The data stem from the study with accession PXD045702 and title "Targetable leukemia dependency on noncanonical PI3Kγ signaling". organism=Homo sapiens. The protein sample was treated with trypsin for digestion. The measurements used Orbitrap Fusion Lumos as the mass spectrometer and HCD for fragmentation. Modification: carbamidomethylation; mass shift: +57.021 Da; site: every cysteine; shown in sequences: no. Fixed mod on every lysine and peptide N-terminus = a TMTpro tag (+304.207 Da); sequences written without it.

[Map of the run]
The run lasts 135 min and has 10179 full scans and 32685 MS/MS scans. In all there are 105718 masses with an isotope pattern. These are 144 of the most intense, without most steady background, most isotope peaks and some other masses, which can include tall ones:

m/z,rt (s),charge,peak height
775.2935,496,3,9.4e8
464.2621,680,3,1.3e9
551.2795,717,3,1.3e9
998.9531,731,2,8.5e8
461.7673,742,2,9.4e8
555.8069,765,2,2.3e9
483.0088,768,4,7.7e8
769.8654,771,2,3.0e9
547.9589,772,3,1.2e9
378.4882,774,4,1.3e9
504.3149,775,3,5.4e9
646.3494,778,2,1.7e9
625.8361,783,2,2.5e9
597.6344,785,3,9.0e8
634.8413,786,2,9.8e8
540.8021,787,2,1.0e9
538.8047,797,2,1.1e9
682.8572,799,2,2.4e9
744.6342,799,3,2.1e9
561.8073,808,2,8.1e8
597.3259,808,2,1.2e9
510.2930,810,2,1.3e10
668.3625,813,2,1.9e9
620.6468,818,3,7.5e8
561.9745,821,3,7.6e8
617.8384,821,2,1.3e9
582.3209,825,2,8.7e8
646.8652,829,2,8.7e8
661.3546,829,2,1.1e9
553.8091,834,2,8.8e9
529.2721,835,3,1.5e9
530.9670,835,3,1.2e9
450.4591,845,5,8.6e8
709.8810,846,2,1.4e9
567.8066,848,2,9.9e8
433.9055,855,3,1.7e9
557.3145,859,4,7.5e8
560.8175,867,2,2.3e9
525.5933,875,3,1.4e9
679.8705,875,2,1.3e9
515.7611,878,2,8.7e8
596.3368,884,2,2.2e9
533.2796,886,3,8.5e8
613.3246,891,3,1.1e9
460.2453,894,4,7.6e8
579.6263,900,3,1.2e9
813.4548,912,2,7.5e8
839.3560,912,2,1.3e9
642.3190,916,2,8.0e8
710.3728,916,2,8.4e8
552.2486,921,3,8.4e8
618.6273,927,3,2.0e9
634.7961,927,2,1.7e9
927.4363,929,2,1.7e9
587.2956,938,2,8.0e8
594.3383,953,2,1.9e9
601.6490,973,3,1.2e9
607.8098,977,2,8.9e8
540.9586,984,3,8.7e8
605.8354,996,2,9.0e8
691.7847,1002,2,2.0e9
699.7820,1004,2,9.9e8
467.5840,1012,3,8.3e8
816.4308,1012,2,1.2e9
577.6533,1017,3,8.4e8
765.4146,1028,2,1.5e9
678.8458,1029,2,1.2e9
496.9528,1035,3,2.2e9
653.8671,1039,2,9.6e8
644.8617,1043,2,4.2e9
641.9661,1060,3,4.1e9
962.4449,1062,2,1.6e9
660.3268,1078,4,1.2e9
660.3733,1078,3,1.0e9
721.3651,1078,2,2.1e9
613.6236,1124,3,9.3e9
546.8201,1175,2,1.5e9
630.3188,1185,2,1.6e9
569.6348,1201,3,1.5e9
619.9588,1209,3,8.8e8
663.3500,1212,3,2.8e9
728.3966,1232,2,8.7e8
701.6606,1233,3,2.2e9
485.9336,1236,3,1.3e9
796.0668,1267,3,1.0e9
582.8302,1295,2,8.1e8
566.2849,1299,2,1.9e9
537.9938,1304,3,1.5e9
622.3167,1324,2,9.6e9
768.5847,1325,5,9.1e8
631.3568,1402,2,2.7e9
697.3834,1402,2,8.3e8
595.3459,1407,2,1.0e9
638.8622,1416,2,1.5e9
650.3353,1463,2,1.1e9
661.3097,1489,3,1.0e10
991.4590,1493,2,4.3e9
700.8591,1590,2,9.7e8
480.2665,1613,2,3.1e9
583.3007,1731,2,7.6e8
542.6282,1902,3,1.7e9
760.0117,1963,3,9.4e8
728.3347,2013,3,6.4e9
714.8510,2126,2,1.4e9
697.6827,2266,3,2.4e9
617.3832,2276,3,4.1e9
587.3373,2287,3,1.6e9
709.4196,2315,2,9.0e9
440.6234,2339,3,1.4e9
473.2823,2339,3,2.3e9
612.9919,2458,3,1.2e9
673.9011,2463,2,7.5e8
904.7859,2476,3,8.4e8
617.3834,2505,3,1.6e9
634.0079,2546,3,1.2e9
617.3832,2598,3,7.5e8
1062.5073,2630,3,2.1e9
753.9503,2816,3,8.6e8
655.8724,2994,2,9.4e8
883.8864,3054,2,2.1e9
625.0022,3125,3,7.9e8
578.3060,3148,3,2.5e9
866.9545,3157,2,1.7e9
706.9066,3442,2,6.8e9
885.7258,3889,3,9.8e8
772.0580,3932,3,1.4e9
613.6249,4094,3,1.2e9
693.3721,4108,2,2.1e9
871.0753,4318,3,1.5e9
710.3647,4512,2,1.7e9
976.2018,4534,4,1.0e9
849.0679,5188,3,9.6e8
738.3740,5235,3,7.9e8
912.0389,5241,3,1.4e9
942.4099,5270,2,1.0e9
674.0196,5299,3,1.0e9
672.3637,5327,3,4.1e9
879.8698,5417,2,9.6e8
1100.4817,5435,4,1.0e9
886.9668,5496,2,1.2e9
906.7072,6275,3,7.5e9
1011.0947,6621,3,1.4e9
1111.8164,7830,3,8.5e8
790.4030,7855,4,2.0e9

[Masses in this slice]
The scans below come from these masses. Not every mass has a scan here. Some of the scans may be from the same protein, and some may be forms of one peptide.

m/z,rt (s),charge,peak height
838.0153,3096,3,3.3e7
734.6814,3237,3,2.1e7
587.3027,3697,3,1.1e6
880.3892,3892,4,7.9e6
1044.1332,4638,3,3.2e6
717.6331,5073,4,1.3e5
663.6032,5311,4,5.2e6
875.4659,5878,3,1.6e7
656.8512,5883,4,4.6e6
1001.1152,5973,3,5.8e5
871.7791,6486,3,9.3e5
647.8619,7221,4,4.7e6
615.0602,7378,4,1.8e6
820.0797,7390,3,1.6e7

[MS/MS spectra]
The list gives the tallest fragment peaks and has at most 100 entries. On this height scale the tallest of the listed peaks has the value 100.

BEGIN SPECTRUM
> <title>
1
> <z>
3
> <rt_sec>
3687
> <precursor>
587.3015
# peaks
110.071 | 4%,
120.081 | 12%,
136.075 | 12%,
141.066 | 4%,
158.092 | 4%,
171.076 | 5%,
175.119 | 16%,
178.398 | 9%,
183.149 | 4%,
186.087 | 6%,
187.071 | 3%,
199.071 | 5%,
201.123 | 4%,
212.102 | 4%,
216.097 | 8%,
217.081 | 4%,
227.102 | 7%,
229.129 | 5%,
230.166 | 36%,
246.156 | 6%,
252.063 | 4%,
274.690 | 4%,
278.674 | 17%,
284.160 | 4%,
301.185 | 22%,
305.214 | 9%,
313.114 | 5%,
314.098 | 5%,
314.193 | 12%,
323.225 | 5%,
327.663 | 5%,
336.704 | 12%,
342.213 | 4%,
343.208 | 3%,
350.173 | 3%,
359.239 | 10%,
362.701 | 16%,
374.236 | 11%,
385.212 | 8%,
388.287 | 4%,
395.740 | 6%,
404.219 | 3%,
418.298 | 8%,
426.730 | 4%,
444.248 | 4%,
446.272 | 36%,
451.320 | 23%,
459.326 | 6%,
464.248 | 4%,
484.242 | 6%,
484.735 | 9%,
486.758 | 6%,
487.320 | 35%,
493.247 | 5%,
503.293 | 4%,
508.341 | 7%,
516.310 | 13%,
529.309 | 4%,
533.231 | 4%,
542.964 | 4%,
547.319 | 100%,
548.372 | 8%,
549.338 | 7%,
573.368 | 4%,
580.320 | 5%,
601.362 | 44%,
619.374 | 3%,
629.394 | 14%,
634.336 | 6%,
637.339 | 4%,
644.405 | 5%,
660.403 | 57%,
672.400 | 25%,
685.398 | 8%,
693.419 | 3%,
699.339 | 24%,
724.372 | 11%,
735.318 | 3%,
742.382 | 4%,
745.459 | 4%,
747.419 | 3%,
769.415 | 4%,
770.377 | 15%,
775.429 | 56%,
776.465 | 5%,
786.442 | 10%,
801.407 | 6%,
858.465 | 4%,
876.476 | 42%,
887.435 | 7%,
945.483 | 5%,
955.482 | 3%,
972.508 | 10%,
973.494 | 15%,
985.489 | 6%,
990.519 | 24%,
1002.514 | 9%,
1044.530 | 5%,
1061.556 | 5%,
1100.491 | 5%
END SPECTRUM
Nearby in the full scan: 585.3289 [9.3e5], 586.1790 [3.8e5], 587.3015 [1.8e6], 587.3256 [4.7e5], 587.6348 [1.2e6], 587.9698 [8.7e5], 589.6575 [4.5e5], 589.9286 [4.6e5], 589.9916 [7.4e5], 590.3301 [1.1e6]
Peak identities: y1 = 175.119, y2 = 246.156, y3 = 359.239, y4 = 446.272, y5 = 547.319, y6 = 660.403, y7 = 775.429, y8 = 876.476, y9 = 990.519, y10 = 1061.556, b3 = 699.339, b4 = 770.377, b7 = 1100.491, y1-NH3 = 158.092, y2-NH3 = 229.129, y3-NH3 = 342.213, y5-H2O = 529.309, y8-H2O = 858.465, y9-H2O = 972.508, y9-NH3 = 973.494, y9-H2O++ = 486.758, y10-NH3 = 1044.530, b2-H3PO4 = 487.320, b3-H3PO4 = 601.362, b4-H3PO4 = 672.400, b5-H3PO4 = 786.442, b7-H3PO4 = 1002.514, a4 = 742.382, internal NA = 186.087, internal TD-H2O = 199.071, internal SL = 201.123, internal NT = 216.097, internal TD = 217.081, whole tag = 305.214
What it could be:
* S(+79.97)LNANTDITSLAR, probability 99%
Source protein: Kinesin-associated protein 3 (KIFAP3, Q92845)

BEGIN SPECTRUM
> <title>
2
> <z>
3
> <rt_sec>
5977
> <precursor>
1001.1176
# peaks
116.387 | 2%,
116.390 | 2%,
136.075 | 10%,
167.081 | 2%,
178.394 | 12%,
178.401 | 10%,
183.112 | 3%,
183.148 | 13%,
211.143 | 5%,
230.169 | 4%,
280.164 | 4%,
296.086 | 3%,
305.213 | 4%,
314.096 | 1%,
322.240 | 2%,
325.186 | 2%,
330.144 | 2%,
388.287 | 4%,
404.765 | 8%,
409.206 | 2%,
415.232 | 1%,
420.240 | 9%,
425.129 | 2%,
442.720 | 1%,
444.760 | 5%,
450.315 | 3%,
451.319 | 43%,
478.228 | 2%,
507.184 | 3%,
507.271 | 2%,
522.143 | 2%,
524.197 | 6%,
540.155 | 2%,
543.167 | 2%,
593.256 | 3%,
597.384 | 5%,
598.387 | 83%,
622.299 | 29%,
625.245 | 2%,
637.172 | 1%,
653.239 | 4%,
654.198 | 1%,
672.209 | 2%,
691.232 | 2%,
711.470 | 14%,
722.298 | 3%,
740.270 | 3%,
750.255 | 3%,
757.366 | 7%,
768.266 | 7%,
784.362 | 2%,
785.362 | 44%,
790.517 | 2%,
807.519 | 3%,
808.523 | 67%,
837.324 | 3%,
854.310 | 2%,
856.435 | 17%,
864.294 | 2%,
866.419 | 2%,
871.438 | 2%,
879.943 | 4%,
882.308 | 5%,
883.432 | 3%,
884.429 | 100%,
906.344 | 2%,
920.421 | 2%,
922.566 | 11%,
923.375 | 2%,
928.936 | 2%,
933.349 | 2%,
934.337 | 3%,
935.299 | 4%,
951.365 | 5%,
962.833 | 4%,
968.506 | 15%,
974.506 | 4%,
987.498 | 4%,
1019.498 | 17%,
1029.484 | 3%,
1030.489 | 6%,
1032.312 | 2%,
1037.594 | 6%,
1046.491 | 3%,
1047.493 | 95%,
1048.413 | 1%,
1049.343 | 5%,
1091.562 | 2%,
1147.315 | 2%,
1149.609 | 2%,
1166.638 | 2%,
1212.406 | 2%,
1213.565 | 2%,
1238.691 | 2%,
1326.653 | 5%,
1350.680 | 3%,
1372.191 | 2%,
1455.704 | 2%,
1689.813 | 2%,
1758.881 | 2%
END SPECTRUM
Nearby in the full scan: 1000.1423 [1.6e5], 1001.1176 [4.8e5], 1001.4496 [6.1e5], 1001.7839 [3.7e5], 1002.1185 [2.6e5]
Peak identities: y1 = 451.319, y2 = 598.387, y3 = 711.470, y4 = 808.523, y4++ = 404.765, y5 = 922.566, y6 = 1037.594, y7 = 1166.638, b1 = 420.240, b2 = 507.271, b3 = 622.299, b4 = 785.362, b5 = 884.429, b6 = 1047.493, y4-H2O = 790.517, y7-NH3 = 1149.609, y9-H3PO4 = 1350.680, y13-H3PO4++ = 928.936, b5-H2O = 866.419, b6-H2O = 1029.484, b8-H3PO4 = 1213.565, b9-H3PO4 = 1326.653, b10-H3PO4 = 1455.704, a4 = 757.366, a5 = 856.435, a6 = 1019.498, internal PI-CO = 183.148, internal PI = 211.143, internal NPI = 325.186, internal PS(+79.97)LE = 507.184, imm Y = 136.075, whole tag = 305.213
What it could be:
* DSDYVYPS(+79.97)LES(+79.97)DEDNPIFK, probability 99%
Source protein: Lysine-specific demethylase PHF2 (PHF2, O75151)

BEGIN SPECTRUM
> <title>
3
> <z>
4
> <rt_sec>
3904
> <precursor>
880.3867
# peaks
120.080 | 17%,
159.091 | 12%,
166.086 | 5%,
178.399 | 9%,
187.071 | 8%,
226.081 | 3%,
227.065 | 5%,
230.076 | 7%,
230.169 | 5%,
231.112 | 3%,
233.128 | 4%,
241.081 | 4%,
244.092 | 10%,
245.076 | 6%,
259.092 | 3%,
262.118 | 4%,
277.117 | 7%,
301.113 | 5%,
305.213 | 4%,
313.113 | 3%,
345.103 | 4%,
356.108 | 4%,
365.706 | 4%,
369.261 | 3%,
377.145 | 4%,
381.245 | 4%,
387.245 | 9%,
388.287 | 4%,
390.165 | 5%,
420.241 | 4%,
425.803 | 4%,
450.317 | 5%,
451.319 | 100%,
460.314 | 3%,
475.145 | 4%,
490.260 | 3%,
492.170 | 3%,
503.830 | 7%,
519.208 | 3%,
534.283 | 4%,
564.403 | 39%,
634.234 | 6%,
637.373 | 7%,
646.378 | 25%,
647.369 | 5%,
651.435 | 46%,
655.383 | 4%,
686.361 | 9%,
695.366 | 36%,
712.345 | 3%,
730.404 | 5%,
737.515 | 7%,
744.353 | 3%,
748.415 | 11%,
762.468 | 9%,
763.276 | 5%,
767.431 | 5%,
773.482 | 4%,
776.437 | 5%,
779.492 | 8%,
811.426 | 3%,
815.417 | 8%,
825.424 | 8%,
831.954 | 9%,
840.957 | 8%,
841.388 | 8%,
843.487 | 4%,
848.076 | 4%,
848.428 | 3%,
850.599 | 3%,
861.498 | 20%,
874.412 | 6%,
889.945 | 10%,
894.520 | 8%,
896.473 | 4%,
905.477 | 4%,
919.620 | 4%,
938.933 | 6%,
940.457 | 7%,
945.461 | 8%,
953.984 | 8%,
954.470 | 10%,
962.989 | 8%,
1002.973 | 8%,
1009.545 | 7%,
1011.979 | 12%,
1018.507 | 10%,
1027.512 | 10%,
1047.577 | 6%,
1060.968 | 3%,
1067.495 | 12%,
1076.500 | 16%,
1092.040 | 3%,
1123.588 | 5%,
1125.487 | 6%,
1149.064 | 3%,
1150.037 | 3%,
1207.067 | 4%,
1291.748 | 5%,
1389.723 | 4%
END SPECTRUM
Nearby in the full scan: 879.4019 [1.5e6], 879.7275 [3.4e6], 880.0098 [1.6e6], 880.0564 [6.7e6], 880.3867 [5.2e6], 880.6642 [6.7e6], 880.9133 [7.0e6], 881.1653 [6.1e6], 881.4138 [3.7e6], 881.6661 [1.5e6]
Peak identities: none
What it could be: no peptide assigned

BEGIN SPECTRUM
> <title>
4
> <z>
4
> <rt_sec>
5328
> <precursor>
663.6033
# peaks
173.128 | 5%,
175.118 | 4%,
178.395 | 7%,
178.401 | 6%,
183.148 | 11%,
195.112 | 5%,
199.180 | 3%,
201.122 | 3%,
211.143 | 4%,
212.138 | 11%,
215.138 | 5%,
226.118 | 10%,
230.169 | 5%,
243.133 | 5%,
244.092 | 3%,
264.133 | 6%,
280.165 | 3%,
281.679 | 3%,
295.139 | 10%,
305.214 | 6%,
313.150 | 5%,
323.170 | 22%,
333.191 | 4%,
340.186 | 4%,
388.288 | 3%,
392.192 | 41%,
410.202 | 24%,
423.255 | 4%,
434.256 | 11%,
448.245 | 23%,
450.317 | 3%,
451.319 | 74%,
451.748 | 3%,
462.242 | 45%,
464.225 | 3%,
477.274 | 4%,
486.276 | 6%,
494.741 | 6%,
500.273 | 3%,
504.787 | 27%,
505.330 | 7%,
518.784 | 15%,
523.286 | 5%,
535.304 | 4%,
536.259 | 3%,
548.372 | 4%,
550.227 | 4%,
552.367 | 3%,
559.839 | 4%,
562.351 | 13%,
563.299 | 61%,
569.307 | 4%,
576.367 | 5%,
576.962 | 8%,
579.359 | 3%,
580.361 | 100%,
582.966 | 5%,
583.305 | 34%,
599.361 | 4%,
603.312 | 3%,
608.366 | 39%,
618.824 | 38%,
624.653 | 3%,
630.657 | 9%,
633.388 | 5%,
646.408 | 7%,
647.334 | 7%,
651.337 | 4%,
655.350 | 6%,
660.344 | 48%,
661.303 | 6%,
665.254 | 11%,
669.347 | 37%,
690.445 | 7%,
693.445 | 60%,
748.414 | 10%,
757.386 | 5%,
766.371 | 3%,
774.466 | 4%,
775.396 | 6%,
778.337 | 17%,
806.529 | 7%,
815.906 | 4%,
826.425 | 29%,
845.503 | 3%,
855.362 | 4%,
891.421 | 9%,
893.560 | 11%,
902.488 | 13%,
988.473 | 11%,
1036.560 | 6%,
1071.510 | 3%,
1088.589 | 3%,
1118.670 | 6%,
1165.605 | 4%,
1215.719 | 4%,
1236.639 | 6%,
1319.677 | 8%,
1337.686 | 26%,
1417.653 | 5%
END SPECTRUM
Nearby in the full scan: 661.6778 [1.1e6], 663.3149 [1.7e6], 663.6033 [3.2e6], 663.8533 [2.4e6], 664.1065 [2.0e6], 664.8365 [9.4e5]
Peak identities: y1 = 451.319, y2 = 580.361, y3 = 693.445, y4 = 806.529, y5 = 893.560, y7 = 1118.670, y7++ = 559.839, y8 = 1215.719, y8++ = 608.366, b1 = 434.256, b2 = 563.299, y2-H2O = 562.351, y2-H2O++ = 281.679, y8-H2O++ = 599.361, b5-H3PO4 = 826.425, b7-H3PO4 = 1036.560, b8-H3PO4 = 1165.605, b9-H3PO4 = 1236.639, b10-H3PO4 = 1337.686, b10-H2O = 1417.653, a2 = 535.304, internal SL-CO = 173.128, internal PI-CO = 183.148, internal PP = 195.112, internal SL = 201.122, internal PI = 211.143, internal IE-CO = 215.138, internal PQ = 226.118, internal IE = 243.133, internal PQS-H2O = 295.139, internal PQS = 313.150, internal PPQ = 323.170, internal PIE = 340.186, internal PPQS = 410.202, internal PPQSL = 523.286, whole tag = 305.214
What it could be:
* EEPPS(+79.97)PIEATPPQSLLEK via the M+1 peak, probability 99%
Source protein: Lysine-specific demethylase PHF2 (PHF2, O75151)

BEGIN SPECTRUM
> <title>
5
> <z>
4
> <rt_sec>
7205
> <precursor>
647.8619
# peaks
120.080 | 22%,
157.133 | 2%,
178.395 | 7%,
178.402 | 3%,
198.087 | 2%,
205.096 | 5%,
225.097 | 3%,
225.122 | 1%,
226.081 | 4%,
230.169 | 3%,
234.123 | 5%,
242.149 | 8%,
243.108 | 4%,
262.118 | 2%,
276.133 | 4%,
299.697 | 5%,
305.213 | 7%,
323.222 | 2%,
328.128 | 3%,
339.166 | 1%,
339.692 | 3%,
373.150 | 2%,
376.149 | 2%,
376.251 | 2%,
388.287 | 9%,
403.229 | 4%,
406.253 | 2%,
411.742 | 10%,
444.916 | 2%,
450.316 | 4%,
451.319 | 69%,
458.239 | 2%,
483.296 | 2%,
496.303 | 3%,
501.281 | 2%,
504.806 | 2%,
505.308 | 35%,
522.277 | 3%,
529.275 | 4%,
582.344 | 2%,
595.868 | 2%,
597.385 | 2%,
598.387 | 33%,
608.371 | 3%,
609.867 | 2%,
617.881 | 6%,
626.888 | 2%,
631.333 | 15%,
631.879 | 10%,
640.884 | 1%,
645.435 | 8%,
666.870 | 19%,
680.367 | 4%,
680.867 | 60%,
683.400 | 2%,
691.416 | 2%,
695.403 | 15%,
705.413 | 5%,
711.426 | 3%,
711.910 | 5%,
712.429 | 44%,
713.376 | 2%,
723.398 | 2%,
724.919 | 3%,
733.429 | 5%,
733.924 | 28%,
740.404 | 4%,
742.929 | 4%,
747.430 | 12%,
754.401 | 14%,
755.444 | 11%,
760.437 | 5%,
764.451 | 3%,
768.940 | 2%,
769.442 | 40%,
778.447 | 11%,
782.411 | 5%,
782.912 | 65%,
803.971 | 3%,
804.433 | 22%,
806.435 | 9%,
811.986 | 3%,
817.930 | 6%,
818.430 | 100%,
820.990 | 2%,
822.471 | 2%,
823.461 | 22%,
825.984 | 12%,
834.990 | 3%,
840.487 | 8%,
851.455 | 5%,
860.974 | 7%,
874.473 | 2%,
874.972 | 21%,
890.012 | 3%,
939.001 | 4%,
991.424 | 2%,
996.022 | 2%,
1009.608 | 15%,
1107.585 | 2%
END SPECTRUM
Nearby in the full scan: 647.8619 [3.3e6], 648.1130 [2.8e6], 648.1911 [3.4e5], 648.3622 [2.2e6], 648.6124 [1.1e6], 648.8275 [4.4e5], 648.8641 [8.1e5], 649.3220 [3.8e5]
Peak identities: y1 = 451.319, y2 = 598.387, y2++ = 299.697, y3 = 712.429, y4 = 840.487, b1 = 376.251, b3 = 645.435, b3++ = 323.222, b7 = 1107.585, b9++ = 631.333, b10++ = 680.867, b11++ = 754.401, b12++ = 782.912, b13++ = 818.430, b14++ = 874.972, b15++ = 939.001, b16++ = 996.022, y3-NH3 = 695.403, y4-H2O = 822.471, y4-NH3 = 823.461, b7-H3PO4 = 1009.608, b7-H3PO4++ = 505.308, b9-H3PO4++ = 582.344, b10-H3PO4++ = 631.879, b11-H3PO4++ = 705.413, b12-H3PO4++ = 733.924, b13-H3PO4++ = 769.442, b14-H3PO4++ = 825.984, b15-H3PO4++ = 890.012, internal FG = 205.096, internal NF-CO = 234.123, internal LQ = 242.149, internal QN = 243.108, internal NF = 262.118, internal FGA = 276.133, internal PGVFG = 458.239, internal PGVFGA = 529.275, imm F = 120.080, whole tag = 305.213
What it could be:
* ALRPPTS(+79.97)PGVFGALQNFK, probability 85%
* ALRPPT(+79.97)SPGVFGALQNFK, probability 15%
The doubt is over which residue is modified.
Source protein: Lysine-specific demethylase PHF2 (PHF2, O75151)

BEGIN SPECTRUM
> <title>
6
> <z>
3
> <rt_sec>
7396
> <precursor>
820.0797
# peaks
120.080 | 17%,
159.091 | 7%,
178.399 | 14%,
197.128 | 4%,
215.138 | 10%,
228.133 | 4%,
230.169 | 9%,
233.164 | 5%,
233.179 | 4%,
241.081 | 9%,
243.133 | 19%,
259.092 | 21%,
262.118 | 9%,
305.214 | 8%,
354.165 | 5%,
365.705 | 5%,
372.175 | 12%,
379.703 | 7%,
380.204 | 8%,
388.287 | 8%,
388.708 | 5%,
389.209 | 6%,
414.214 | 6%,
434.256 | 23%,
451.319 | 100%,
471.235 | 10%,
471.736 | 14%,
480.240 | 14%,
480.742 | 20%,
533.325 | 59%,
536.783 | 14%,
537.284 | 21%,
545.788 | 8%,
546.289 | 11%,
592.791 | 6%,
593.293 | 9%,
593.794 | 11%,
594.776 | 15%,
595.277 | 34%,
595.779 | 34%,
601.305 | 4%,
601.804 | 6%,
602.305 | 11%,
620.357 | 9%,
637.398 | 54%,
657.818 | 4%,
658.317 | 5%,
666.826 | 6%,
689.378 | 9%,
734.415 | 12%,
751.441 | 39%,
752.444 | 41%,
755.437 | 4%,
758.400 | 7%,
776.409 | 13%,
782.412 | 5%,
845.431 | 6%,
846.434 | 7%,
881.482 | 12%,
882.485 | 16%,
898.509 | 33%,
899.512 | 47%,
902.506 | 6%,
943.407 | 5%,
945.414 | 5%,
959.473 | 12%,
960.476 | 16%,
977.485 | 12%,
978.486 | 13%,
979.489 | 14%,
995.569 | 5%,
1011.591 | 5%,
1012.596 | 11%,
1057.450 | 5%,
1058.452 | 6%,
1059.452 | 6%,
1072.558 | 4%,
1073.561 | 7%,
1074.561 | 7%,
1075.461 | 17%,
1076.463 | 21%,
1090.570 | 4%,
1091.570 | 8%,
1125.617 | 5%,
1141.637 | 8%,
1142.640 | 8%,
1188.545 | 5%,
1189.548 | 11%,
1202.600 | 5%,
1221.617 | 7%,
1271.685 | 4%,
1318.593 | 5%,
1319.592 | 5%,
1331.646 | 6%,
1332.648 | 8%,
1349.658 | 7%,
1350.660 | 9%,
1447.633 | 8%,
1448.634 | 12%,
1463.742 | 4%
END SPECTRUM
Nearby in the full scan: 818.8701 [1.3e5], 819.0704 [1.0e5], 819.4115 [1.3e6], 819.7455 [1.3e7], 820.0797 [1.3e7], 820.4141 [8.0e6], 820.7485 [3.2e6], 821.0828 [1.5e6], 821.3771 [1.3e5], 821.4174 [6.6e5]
Peak identities: y1 = 451.319, y2 = 637.398, y3 = 751.441, y4 = 898.509, y5 = 1011.591, b1 = 434.256, b2 = 533.325, b3 = 620.357, b7 = 1075.461, b8 = 1188.545, y3-NH3 = 734.415, y4-NH3 = 881.482, b4-H3PO4 = 689.378, b5-H3PO4 = 776.409, b6-H2O = 943.407, b7-H3PO4 = 977.485, b7-H2O = 1057.450, b8-H3PO4 = 1090.570, internal LEE-H2O = 354.165, internal LEE = 372.175, imm F = 120.080, imm W = 159.091, whole tag = 305.214, y3 iso1 = 752.444, y4-NH3 iso1 = 882.485, y4 iso1 = 899.512, b7-H3PO4 iso1 = 978.486, b7-H3PO4 iso2 = 979.489, y5 iso1 = 1012.596, b7-H2O iso1 = 1058.452, b7-H2O iso2 = 1059.452, b7 iso1 = 1076.463, b8-H3PO4 iso1 = 1091.570, b8 iso1 = 1189.548
What it could be:
* EVSS(+79.97)SSNLEEIFNWK via the M+1 peak, probability 80%
* EVSSS(+79.97)SNLEEIFNWK via the M+1 peak, probability 15%
The doubt is over which residue is modified.
Source protein: Protein ABHD15 (ABHD15, Q6UXT9)

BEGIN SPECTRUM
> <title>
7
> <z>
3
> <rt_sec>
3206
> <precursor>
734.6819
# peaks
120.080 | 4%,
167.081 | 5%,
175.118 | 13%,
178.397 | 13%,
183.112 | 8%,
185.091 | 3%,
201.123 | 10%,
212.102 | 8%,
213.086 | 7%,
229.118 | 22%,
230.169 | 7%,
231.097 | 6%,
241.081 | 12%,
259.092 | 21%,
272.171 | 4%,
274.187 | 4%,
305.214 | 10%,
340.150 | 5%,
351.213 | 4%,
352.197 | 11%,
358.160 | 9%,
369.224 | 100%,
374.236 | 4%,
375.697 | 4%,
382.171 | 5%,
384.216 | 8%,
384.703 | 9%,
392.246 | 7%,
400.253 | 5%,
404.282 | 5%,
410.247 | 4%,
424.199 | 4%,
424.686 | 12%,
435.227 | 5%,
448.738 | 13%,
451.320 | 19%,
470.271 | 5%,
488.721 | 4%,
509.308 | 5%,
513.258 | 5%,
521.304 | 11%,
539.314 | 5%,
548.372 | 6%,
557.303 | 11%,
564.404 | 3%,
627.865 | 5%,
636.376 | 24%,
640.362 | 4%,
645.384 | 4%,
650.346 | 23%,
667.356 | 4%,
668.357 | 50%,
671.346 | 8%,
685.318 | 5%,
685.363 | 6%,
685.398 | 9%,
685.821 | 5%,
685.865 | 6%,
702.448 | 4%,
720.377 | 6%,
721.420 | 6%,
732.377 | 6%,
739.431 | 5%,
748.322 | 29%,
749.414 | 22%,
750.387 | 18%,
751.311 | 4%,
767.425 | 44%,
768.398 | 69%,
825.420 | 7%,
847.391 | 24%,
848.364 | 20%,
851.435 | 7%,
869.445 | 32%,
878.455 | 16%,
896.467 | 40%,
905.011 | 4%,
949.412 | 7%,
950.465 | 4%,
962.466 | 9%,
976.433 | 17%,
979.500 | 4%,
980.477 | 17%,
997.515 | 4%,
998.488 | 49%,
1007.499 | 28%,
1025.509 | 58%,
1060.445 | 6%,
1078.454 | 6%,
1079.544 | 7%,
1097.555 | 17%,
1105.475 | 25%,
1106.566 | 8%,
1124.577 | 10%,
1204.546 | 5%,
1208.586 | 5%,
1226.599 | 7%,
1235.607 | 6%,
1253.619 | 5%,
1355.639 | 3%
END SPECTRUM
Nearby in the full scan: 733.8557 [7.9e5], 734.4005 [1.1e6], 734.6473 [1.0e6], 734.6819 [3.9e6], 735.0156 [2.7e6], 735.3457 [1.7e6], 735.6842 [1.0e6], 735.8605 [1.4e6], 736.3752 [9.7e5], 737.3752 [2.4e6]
Peak identities: y1 = 175.118, y2 = 272.171, y3 = 369.224, y4 = 470.271, y5 = 557.303, y6 = 671.346, y7 = 768.398, y7++ = 384.703, y8 = 949.412, y9 = 1078.454, b1 = 392.246, b2 = 539.314, b3 = 668.357, b4 = 767.425, b5 = 896.467, b6 = 1025.509, b7 = 1124.577, b8 = 1253.619, y3-H2O = 351.213, y3-NH3 = 352.197, y7-H2O = 750.387, y7-H2O++ = 375.697, y8-H3PO4 = 851.435, y9-H3PO4 = 980.477, y9-H2O = 1060.445, y10-H3PO4 = 1079.544, y11-H3PO4 = 1208.586, b2-H2O = 521.304, b3-H2O = 650.346, b4-H2O = 749.414, b5-H2O = 878.455, b6-H2O = 1007.499, b7-H2O = 1106.566, b8-H2O = 1235.607, a3 = 640.362, a4 = 739.431, a6 = 997.515, internal EV-CO = 201.123, internal PN = 212.102, internal EV = 229.118, internal EE-CO = 231.097, internal EE-H2O = 241.081, internal EE = 259.092, internal EVE-H2O = 340.150, internal EVE = 358.160, imm F = 120.080, whole tag = 305.214
What it could be:
* SFEVEEVET(+79.97)PNSTPPR, probability 70%
* S(+79.97)FEVEEVETPNSTPPR, probability 20%
* SFEVEEVETPNS(+79.97)TPPR, probability 5%
The doubt is over which residue is modified.
Source protein: Septin-9 (SEPTIN9, Q9UHD8)

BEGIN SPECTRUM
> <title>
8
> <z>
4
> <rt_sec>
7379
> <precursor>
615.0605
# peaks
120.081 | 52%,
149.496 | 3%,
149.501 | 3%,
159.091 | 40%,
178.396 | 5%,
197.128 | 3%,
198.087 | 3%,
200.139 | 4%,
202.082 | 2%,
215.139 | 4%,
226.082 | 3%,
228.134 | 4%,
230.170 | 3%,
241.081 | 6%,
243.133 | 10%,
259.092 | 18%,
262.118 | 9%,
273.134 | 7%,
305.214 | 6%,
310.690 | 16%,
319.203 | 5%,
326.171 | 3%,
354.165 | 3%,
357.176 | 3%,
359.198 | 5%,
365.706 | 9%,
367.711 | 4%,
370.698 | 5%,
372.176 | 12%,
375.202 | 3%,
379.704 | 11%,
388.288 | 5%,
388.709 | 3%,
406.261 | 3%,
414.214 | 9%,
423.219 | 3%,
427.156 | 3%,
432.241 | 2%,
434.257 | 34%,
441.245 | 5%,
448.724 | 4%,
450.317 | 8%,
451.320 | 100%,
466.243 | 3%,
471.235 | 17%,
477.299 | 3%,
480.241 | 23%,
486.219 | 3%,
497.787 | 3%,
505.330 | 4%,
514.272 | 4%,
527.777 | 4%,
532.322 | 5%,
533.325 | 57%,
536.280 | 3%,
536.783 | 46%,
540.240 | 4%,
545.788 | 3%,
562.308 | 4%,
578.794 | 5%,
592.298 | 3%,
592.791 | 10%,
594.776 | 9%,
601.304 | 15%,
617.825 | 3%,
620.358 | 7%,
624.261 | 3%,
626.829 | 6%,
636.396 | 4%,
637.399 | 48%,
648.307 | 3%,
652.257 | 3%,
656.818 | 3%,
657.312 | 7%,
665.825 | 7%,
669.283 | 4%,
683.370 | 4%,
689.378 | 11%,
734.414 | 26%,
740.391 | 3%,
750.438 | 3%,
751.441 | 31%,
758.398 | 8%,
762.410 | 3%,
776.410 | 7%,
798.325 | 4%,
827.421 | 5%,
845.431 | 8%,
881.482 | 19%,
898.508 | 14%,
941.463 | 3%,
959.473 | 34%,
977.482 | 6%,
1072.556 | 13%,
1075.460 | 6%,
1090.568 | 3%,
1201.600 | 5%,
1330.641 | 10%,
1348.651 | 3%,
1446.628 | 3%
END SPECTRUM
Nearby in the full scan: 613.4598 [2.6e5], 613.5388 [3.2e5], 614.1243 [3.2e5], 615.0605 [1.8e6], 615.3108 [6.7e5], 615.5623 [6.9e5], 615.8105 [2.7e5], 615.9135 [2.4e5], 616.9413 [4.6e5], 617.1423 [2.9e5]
Peak identities: y1 = 451.320, y2 = 637.399, y2++ = 319.203, y3 = 751.441, y4 = 898.508, b1 = 434.257, b2 = 533.325, b3 = 620.358, b7 = 1075.460, b10 = 1446.628, y2-NH3++ = 310.690, y3-NH3 = 734.414, y3-NH3++ = 367.711, y4-NH3 = 881.482, y4-NH3++ = 441.245, y5-NH3++ = 497.787, y6-NH3++ = 562.308, y7-NH3++ = 626.829, y8-NH3++ = 683.370, y9-NH3++ = 740.391, y11-NH3++ = 827.421, b4-H3PO4 = 689.378, b5-H3PO4 = 776.410, b7-H3PO4 = 977.482, b8-H3PO4 = 1090.568, b10-H3PO4 = 1348.651, a1 = 406.261, a2 = 505.330, internal NL-CO = 200.139, internal SN = 202.082, internal LE-CO = 215.139, internal NL = 228.134, internal EE-H2O = 241.081, internal LE = 243.133, internal EE = 259.092, internal FN = 262.118, internal LEE-H2O = 354.165, internal NLE = 357.176, internal LEE = 372.176, internal IFN = 375.202, internal NLEE = 486.219, imm F = 120.081, imm W = 159.091, whole tag = 305.214
What it could be:
* EVSS(+79.97)SSNLEEIFNWK, probability 60%
* EVSSS(+79.97)SNLEEIFNWK, probability 35%
The doubt is over which residue is modified.
Source protein: Protein ABHD15 (ABHD15, Q6UXT9)

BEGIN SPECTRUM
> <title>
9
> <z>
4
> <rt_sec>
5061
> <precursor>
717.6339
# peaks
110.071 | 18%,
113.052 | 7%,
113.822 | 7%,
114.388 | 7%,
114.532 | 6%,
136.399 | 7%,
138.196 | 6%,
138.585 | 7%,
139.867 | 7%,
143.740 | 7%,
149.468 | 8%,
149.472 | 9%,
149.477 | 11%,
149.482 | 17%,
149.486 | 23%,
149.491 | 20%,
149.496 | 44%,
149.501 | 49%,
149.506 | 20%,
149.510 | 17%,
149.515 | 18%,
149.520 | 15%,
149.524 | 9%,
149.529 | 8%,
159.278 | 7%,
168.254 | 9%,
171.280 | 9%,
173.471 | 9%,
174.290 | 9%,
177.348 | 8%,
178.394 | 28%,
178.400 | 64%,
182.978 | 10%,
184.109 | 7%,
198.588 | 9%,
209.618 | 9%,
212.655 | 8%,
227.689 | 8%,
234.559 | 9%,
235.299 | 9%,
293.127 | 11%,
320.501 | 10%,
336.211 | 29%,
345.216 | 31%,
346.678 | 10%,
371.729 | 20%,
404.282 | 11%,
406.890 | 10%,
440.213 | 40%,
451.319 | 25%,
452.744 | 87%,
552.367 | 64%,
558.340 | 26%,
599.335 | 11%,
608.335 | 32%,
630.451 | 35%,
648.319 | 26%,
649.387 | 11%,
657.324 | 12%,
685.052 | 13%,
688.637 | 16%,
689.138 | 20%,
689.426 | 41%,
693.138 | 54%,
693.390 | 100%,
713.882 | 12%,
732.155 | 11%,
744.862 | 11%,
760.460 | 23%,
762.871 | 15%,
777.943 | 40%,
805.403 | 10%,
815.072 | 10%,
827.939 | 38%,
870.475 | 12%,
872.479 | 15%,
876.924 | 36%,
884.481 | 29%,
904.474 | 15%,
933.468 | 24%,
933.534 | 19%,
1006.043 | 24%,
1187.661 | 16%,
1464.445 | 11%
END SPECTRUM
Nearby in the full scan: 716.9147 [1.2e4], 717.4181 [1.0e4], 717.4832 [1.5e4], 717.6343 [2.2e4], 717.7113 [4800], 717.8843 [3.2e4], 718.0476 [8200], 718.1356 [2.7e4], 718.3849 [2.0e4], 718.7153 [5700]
Peak identities: y1 = 451.319, y2 = 552.367, y3 = 689.426, y3++ = 345.216, y4 = 760.460, y7++ = 558.340, y11++ = 777.943, y14++ = 933.534, b9++ = 657.324, b11++ = 762.871, b13++ = 876.924, b14++ = 933.468, y3-H2O++ = 336.211, y4-H2O++ = 371.729, y5-NH3 = 872.479, b6-H3PO4 = 904.474, b6-H3PO4++ = 452.744, b9-H3PO4++ = 608.335, b9-H2O++ = 648.319, b11-H3PO4++ = 713.882, b13-H3PO4++ = 827.939, b14-H3PO4++ = 884.481, parent-H3PO4++++ = 693.138, internal PNLD = 440.213, imm H = 110.071, parent-H3PO4++++ iso1 = 693.390
What it could be:
* SRESAS(+79.97)PTIPNLDLLEAHTK, probability 75%
* SRES(+79.97)ASPTIPNLDLLEAHTK, probability 10%
* S(+79.97)RESASPTIPNLDLLEAHTK, probability 5%
The doubt is over which residue is modified.
Source protein: Lysine-specific demethylase PHF2 (PHF2, O75151)

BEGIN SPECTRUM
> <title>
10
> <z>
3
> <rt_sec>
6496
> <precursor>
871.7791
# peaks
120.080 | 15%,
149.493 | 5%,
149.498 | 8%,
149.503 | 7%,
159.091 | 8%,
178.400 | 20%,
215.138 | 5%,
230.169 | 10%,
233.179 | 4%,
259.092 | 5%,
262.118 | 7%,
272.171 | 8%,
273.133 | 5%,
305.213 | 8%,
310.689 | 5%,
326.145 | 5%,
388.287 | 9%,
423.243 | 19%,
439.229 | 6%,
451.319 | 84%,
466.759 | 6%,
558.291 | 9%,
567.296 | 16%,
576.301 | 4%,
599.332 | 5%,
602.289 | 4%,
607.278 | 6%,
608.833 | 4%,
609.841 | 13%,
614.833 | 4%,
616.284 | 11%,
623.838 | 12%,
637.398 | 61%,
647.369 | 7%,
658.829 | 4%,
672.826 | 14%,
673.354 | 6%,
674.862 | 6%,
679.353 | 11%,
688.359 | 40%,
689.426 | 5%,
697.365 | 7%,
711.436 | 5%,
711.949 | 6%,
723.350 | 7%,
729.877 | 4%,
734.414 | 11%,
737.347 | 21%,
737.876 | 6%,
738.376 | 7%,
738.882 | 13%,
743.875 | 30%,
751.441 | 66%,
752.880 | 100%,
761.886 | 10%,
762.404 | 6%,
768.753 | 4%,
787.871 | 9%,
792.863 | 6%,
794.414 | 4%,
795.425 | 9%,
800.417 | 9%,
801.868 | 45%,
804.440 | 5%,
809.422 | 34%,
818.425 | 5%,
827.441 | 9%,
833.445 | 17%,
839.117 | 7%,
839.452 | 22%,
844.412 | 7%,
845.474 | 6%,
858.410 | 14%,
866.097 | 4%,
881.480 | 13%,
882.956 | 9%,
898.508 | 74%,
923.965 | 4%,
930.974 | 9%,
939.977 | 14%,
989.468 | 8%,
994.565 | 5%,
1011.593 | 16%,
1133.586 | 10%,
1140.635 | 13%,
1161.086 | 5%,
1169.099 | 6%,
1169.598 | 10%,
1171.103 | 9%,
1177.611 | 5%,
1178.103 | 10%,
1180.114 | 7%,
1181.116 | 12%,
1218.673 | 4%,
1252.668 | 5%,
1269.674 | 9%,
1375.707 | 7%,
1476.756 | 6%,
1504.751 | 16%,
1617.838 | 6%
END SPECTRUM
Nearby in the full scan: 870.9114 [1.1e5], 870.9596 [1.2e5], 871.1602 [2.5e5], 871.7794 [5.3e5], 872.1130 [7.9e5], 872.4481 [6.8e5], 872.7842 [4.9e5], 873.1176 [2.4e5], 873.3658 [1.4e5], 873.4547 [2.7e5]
Peak identities: y1 = 451.319, y2 = 637.398, y3 = 751.441, y4 = 898.508, y5 = 1011.593, y6 = 1140.635, y7 = 1269.674, b3 = 689.426, b8++ = 616.284, b9++ = 672.826, b10++ = 737.347, b11++ = 801.868, b12++ = 858.410, y2-NH3++ = 310.689, y3-NH3 = 734.414, y4-NH3 = 881.480, y5-NH3 = 994.565, b5-H3PO4 = 845.474, b5-H3PO4++ = 423.243, b6-H3PO4++ = 466.759, b8-H3PO4 = 1133.586, b8-H3PO4++ = 567.296, b8-H2O++ = 607.278, b9-H3PO4++ = 623.838, b10-H3PO4 = 1375.707, b10-H3PO4++ = 688.359, b11-H3PO4 = 1504.751, b11-H3PO4++ = 752.880, b11-H2O++ = 792.863, b12-H3PO4 = 1617.838, b12-H3PO4++ = 809.422, b13-H3PO4++ = 882.956, b14-H3PO4++ = 939.977, parent-H3PO4+++ = 839.117, parent-NH3+++ = 866.097, internal EE = 259.092, internal FN = 262.118, imm F = 120.080, imm W = 159.091, whole tag = 305.213
What it could be:
* REVSS(+79.97)SSNLEEIFNWK, probability 75%
* REVS(+79.97)SSSNLEEIFNWK, probability 20%
The doubt is over which residue is modified.
Source protein: Protein ABHD15 (ABHD15, Q6UXT9)

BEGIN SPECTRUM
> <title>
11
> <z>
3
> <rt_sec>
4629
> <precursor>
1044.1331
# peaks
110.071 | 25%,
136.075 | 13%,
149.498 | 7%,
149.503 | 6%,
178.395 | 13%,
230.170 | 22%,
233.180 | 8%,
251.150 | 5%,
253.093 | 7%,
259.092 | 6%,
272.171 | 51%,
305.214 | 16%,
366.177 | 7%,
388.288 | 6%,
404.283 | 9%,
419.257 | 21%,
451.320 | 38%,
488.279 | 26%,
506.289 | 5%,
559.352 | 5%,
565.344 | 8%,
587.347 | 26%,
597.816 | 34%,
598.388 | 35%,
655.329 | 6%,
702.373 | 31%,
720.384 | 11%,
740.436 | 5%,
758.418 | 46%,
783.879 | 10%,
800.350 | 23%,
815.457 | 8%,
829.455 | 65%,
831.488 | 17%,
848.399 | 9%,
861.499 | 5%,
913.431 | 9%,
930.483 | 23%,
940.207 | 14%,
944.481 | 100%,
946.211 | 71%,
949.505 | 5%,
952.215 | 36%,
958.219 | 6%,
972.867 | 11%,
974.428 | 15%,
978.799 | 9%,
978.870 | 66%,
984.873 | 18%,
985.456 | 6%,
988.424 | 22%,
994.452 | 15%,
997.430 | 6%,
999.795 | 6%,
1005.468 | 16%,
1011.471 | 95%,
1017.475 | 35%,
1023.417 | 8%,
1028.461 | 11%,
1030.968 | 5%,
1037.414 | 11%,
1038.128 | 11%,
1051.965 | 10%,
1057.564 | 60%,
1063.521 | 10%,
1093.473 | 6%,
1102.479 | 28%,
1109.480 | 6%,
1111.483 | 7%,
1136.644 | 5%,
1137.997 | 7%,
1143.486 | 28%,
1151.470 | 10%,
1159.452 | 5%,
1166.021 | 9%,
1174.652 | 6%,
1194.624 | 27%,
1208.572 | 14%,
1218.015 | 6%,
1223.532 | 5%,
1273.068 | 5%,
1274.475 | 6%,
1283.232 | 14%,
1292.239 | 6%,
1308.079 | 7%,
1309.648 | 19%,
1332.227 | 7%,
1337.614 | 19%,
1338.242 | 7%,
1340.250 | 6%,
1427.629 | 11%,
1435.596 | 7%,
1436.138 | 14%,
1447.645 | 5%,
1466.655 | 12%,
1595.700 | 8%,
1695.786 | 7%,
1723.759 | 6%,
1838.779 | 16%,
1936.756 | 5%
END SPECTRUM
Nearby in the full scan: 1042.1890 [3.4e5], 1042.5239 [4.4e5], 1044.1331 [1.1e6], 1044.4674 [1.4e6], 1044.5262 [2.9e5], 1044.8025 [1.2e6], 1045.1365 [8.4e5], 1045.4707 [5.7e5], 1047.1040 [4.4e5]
Peak identities: y1 = 451.320, y2 = 598.388, y3 = 758.418, y4 = 829.455, y5 = 944.481, y6 = 1057.564, y7 = 1194.624, y7++ = 597.816, y8 = 1309.648, y8++ = 655.329, y10++ = 783.879, y11 = 1695.786, y11++ = 848.399, y13++ = 994.452, y14++ = 1051.965, y15++ = 1109.480, y16++ = 1166.021, y17++ = 1223.532, y18++ = 1273.068, b1 = 419.257, b4 = 800.350, b5 = 913.431, b6 = 1028.461, b7 = 1143.486, b9 = 1435.596, b13 = 1936.756, b14++ = 1037.414, b16++ = 1151.470, y13-H2O++ = 985.456, b2-H3PO4 = 488.279, b3-H3PO4 = 587.347, b4-H3PO4 = 702.373, b5-H3PO4 = 815.457, b6-H3PO4 = 930.483, b8-H3PO4 = 1208.572, b9-H3PO4 = 1337.614, b10-H3PO4 = 1466.655, b11-H3PO4 = 1595.700, b12-H3PO4 = 1723.759, b13-H3PO4 = 1838.779, b14-H3PO4++ = 988.424, b16-H3PO4++ = 1102.479, b17-H3PO4++ = 1137.997, b18-H3PO4++ = 1218.015, parent-H3PO4+++ = 1011.471, parent-H2O+++ = 1038.128, internal HL = 251.150, internal DH = 253.093, internal EE = 259.092, internal DHL = 366.177, imm H = 110.071, imm Y = 136.075, whole tag = 305.214
What it could be:
* NS(+79.97)VDLDDYEEEQDHLDACFK, probability 99%
Source protein: Lysine-specific demethylase PHF2 (PHF2, O75151)

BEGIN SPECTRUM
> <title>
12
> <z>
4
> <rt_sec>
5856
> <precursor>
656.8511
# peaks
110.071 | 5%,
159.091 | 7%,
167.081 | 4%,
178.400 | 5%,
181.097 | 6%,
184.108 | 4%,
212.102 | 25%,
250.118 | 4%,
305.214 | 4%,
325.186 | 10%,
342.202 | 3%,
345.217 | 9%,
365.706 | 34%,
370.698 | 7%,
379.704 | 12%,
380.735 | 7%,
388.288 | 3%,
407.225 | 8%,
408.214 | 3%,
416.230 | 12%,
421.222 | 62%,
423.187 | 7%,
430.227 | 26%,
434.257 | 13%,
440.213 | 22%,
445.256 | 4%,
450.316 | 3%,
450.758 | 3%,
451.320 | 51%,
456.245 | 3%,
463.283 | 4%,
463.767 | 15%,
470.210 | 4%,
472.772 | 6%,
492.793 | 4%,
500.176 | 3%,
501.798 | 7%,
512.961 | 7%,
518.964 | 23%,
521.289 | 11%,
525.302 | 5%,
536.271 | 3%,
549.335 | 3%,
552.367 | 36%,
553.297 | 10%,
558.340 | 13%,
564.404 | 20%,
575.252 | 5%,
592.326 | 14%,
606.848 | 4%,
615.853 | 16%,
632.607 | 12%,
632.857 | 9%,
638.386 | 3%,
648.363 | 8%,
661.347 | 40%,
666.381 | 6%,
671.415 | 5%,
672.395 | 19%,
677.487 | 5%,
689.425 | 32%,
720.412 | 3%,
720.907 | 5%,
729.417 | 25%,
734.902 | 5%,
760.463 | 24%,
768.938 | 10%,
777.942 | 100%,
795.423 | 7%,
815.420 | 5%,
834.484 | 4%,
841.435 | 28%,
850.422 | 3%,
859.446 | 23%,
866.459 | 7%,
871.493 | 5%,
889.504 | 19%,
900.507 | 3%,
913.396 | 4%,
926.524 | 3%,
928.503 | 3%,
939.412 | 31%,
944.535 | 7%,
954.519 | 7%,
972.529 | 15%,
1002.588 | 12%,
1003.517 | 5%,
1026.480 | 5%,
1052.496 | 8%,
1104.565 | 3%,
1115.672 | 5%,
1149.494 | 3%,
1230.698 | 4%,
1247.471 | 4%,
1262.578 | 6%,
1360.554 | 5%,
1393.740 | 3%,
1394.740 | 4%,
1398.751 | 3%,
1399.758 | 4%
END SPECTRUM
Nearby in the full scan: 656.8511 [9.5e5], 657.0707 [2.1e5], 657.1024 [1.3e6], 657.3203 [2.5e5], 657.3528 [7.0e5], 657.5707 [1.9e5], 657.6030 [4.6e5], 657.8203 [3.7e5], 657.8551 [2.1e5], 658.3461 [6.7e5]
Peak identities: y1 = 451.320, y2 = 552.367, y3 = 689.425, y3++ = 345.217, y4 = 760.463, y4++ = 380.735, y5 = 889.504, y5++ = 445.256, y6 = 1002.588, y6++ = 501.798, y7 = 1115.672, y7++ = 558.340, y8 = 1230.698, y8++ = 615.853, y9++ = 672.395, y10++ = 729.417, y11++ = 777.942, y11+++ = 518.964, y12++ = 834.484, b1 = 434.257, b2 = 521.289, b3 = 592.326, y3-H2O = 671.415, y5-H2O = 871.493, y6-H2O++ = 492.793, y7-H2O++ = 549.335, y8-H2O++ = 606.848, y10-H2O++ = 720.412, y10-NH3++ = 720.907, y11-H2O++ = 768.938, b4-H3PO4 = 661.347, b6-H3PO4 = 859.446, b6-H2O = 939.412, b7-H3PO4 = 972.529, b7-H2O = 1052.496, internal PN-CO = 184.108, internal PN = 212.102, internal IPN = 325.186, internal LDL = 342.202, internal PNLD = 440.213, internal NLDL = 456.245, internal PNLDL = 553.297, internal PNLDLL = 666.381, imm H = 110.071, whole tag = 305.214
What it could be:
* ESAS(+79.97)PTIPNLDLLEAHTK, probability 99%
Source protein: Lysine-specific demethylase PHF2 (PHF2, O75151)

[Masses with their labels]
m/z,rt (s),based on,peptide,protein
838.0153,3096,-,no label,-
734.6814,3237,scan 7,SFEVEEVET(+79.97)PNSTPPR (site uncertain),SEPTIN9
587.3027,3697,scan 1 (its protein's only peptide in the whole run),S(+79.97)LNANTDITSLAR,KIFAP3 (rests on one peptide)
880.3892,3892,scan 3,no label,-
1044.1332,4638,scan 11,NS(+79.97)VDLDDYEEEQDHLDACFK,PHF2
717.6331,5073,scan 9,SRESAS(+79.97)PTIPNLDLLEAHTK (site uncertain),PHF2
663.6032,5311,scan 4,EEPPS(+79.97)PIEATPPQSLLEK via the M+1 peak,PHF2
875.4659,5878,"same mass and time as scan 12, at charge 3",ESAS(+79.97)PTIPNLDLLEAHTK,PHF2
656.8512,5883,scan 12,ESAS(+79.97)PTIPNLDLLEAHTK,PHF2
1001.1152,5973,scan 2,DSDYVYPS(+79.97)LES(+79.97)DEDNPIFK,PHF2
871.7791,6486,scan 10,REVSS(+79.97)SSNLEEIFNWK (site uncertain),ABHD15
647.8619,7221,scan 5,ALRPPTS(+79.97)PGVFGALQNFK (site uncertain),PHF2
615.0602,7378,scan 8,EVSS(+79.97)SSNLEEIFNWK (site uncertain),ABHD15
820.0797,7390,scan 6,EVSS(+79.97)SSNLEEIFNWK via the M+1 peak (site uncertain),ABHD15

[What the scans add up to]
- Scans 2, 4, 5, 9, 11 and 12: 6 peptides of Lysine-specific demethylase PHF2 (PHF2, O75151). These scans cover residues 470-487, 534-553, 649-666 and 852-890 of its 1096 residues.
- Scans 6, 8 and 10: 2 peptides of Protein ABHD15 (ABHD15, Q6UXT9). These scans cover residues 448-463 of its 468 residues.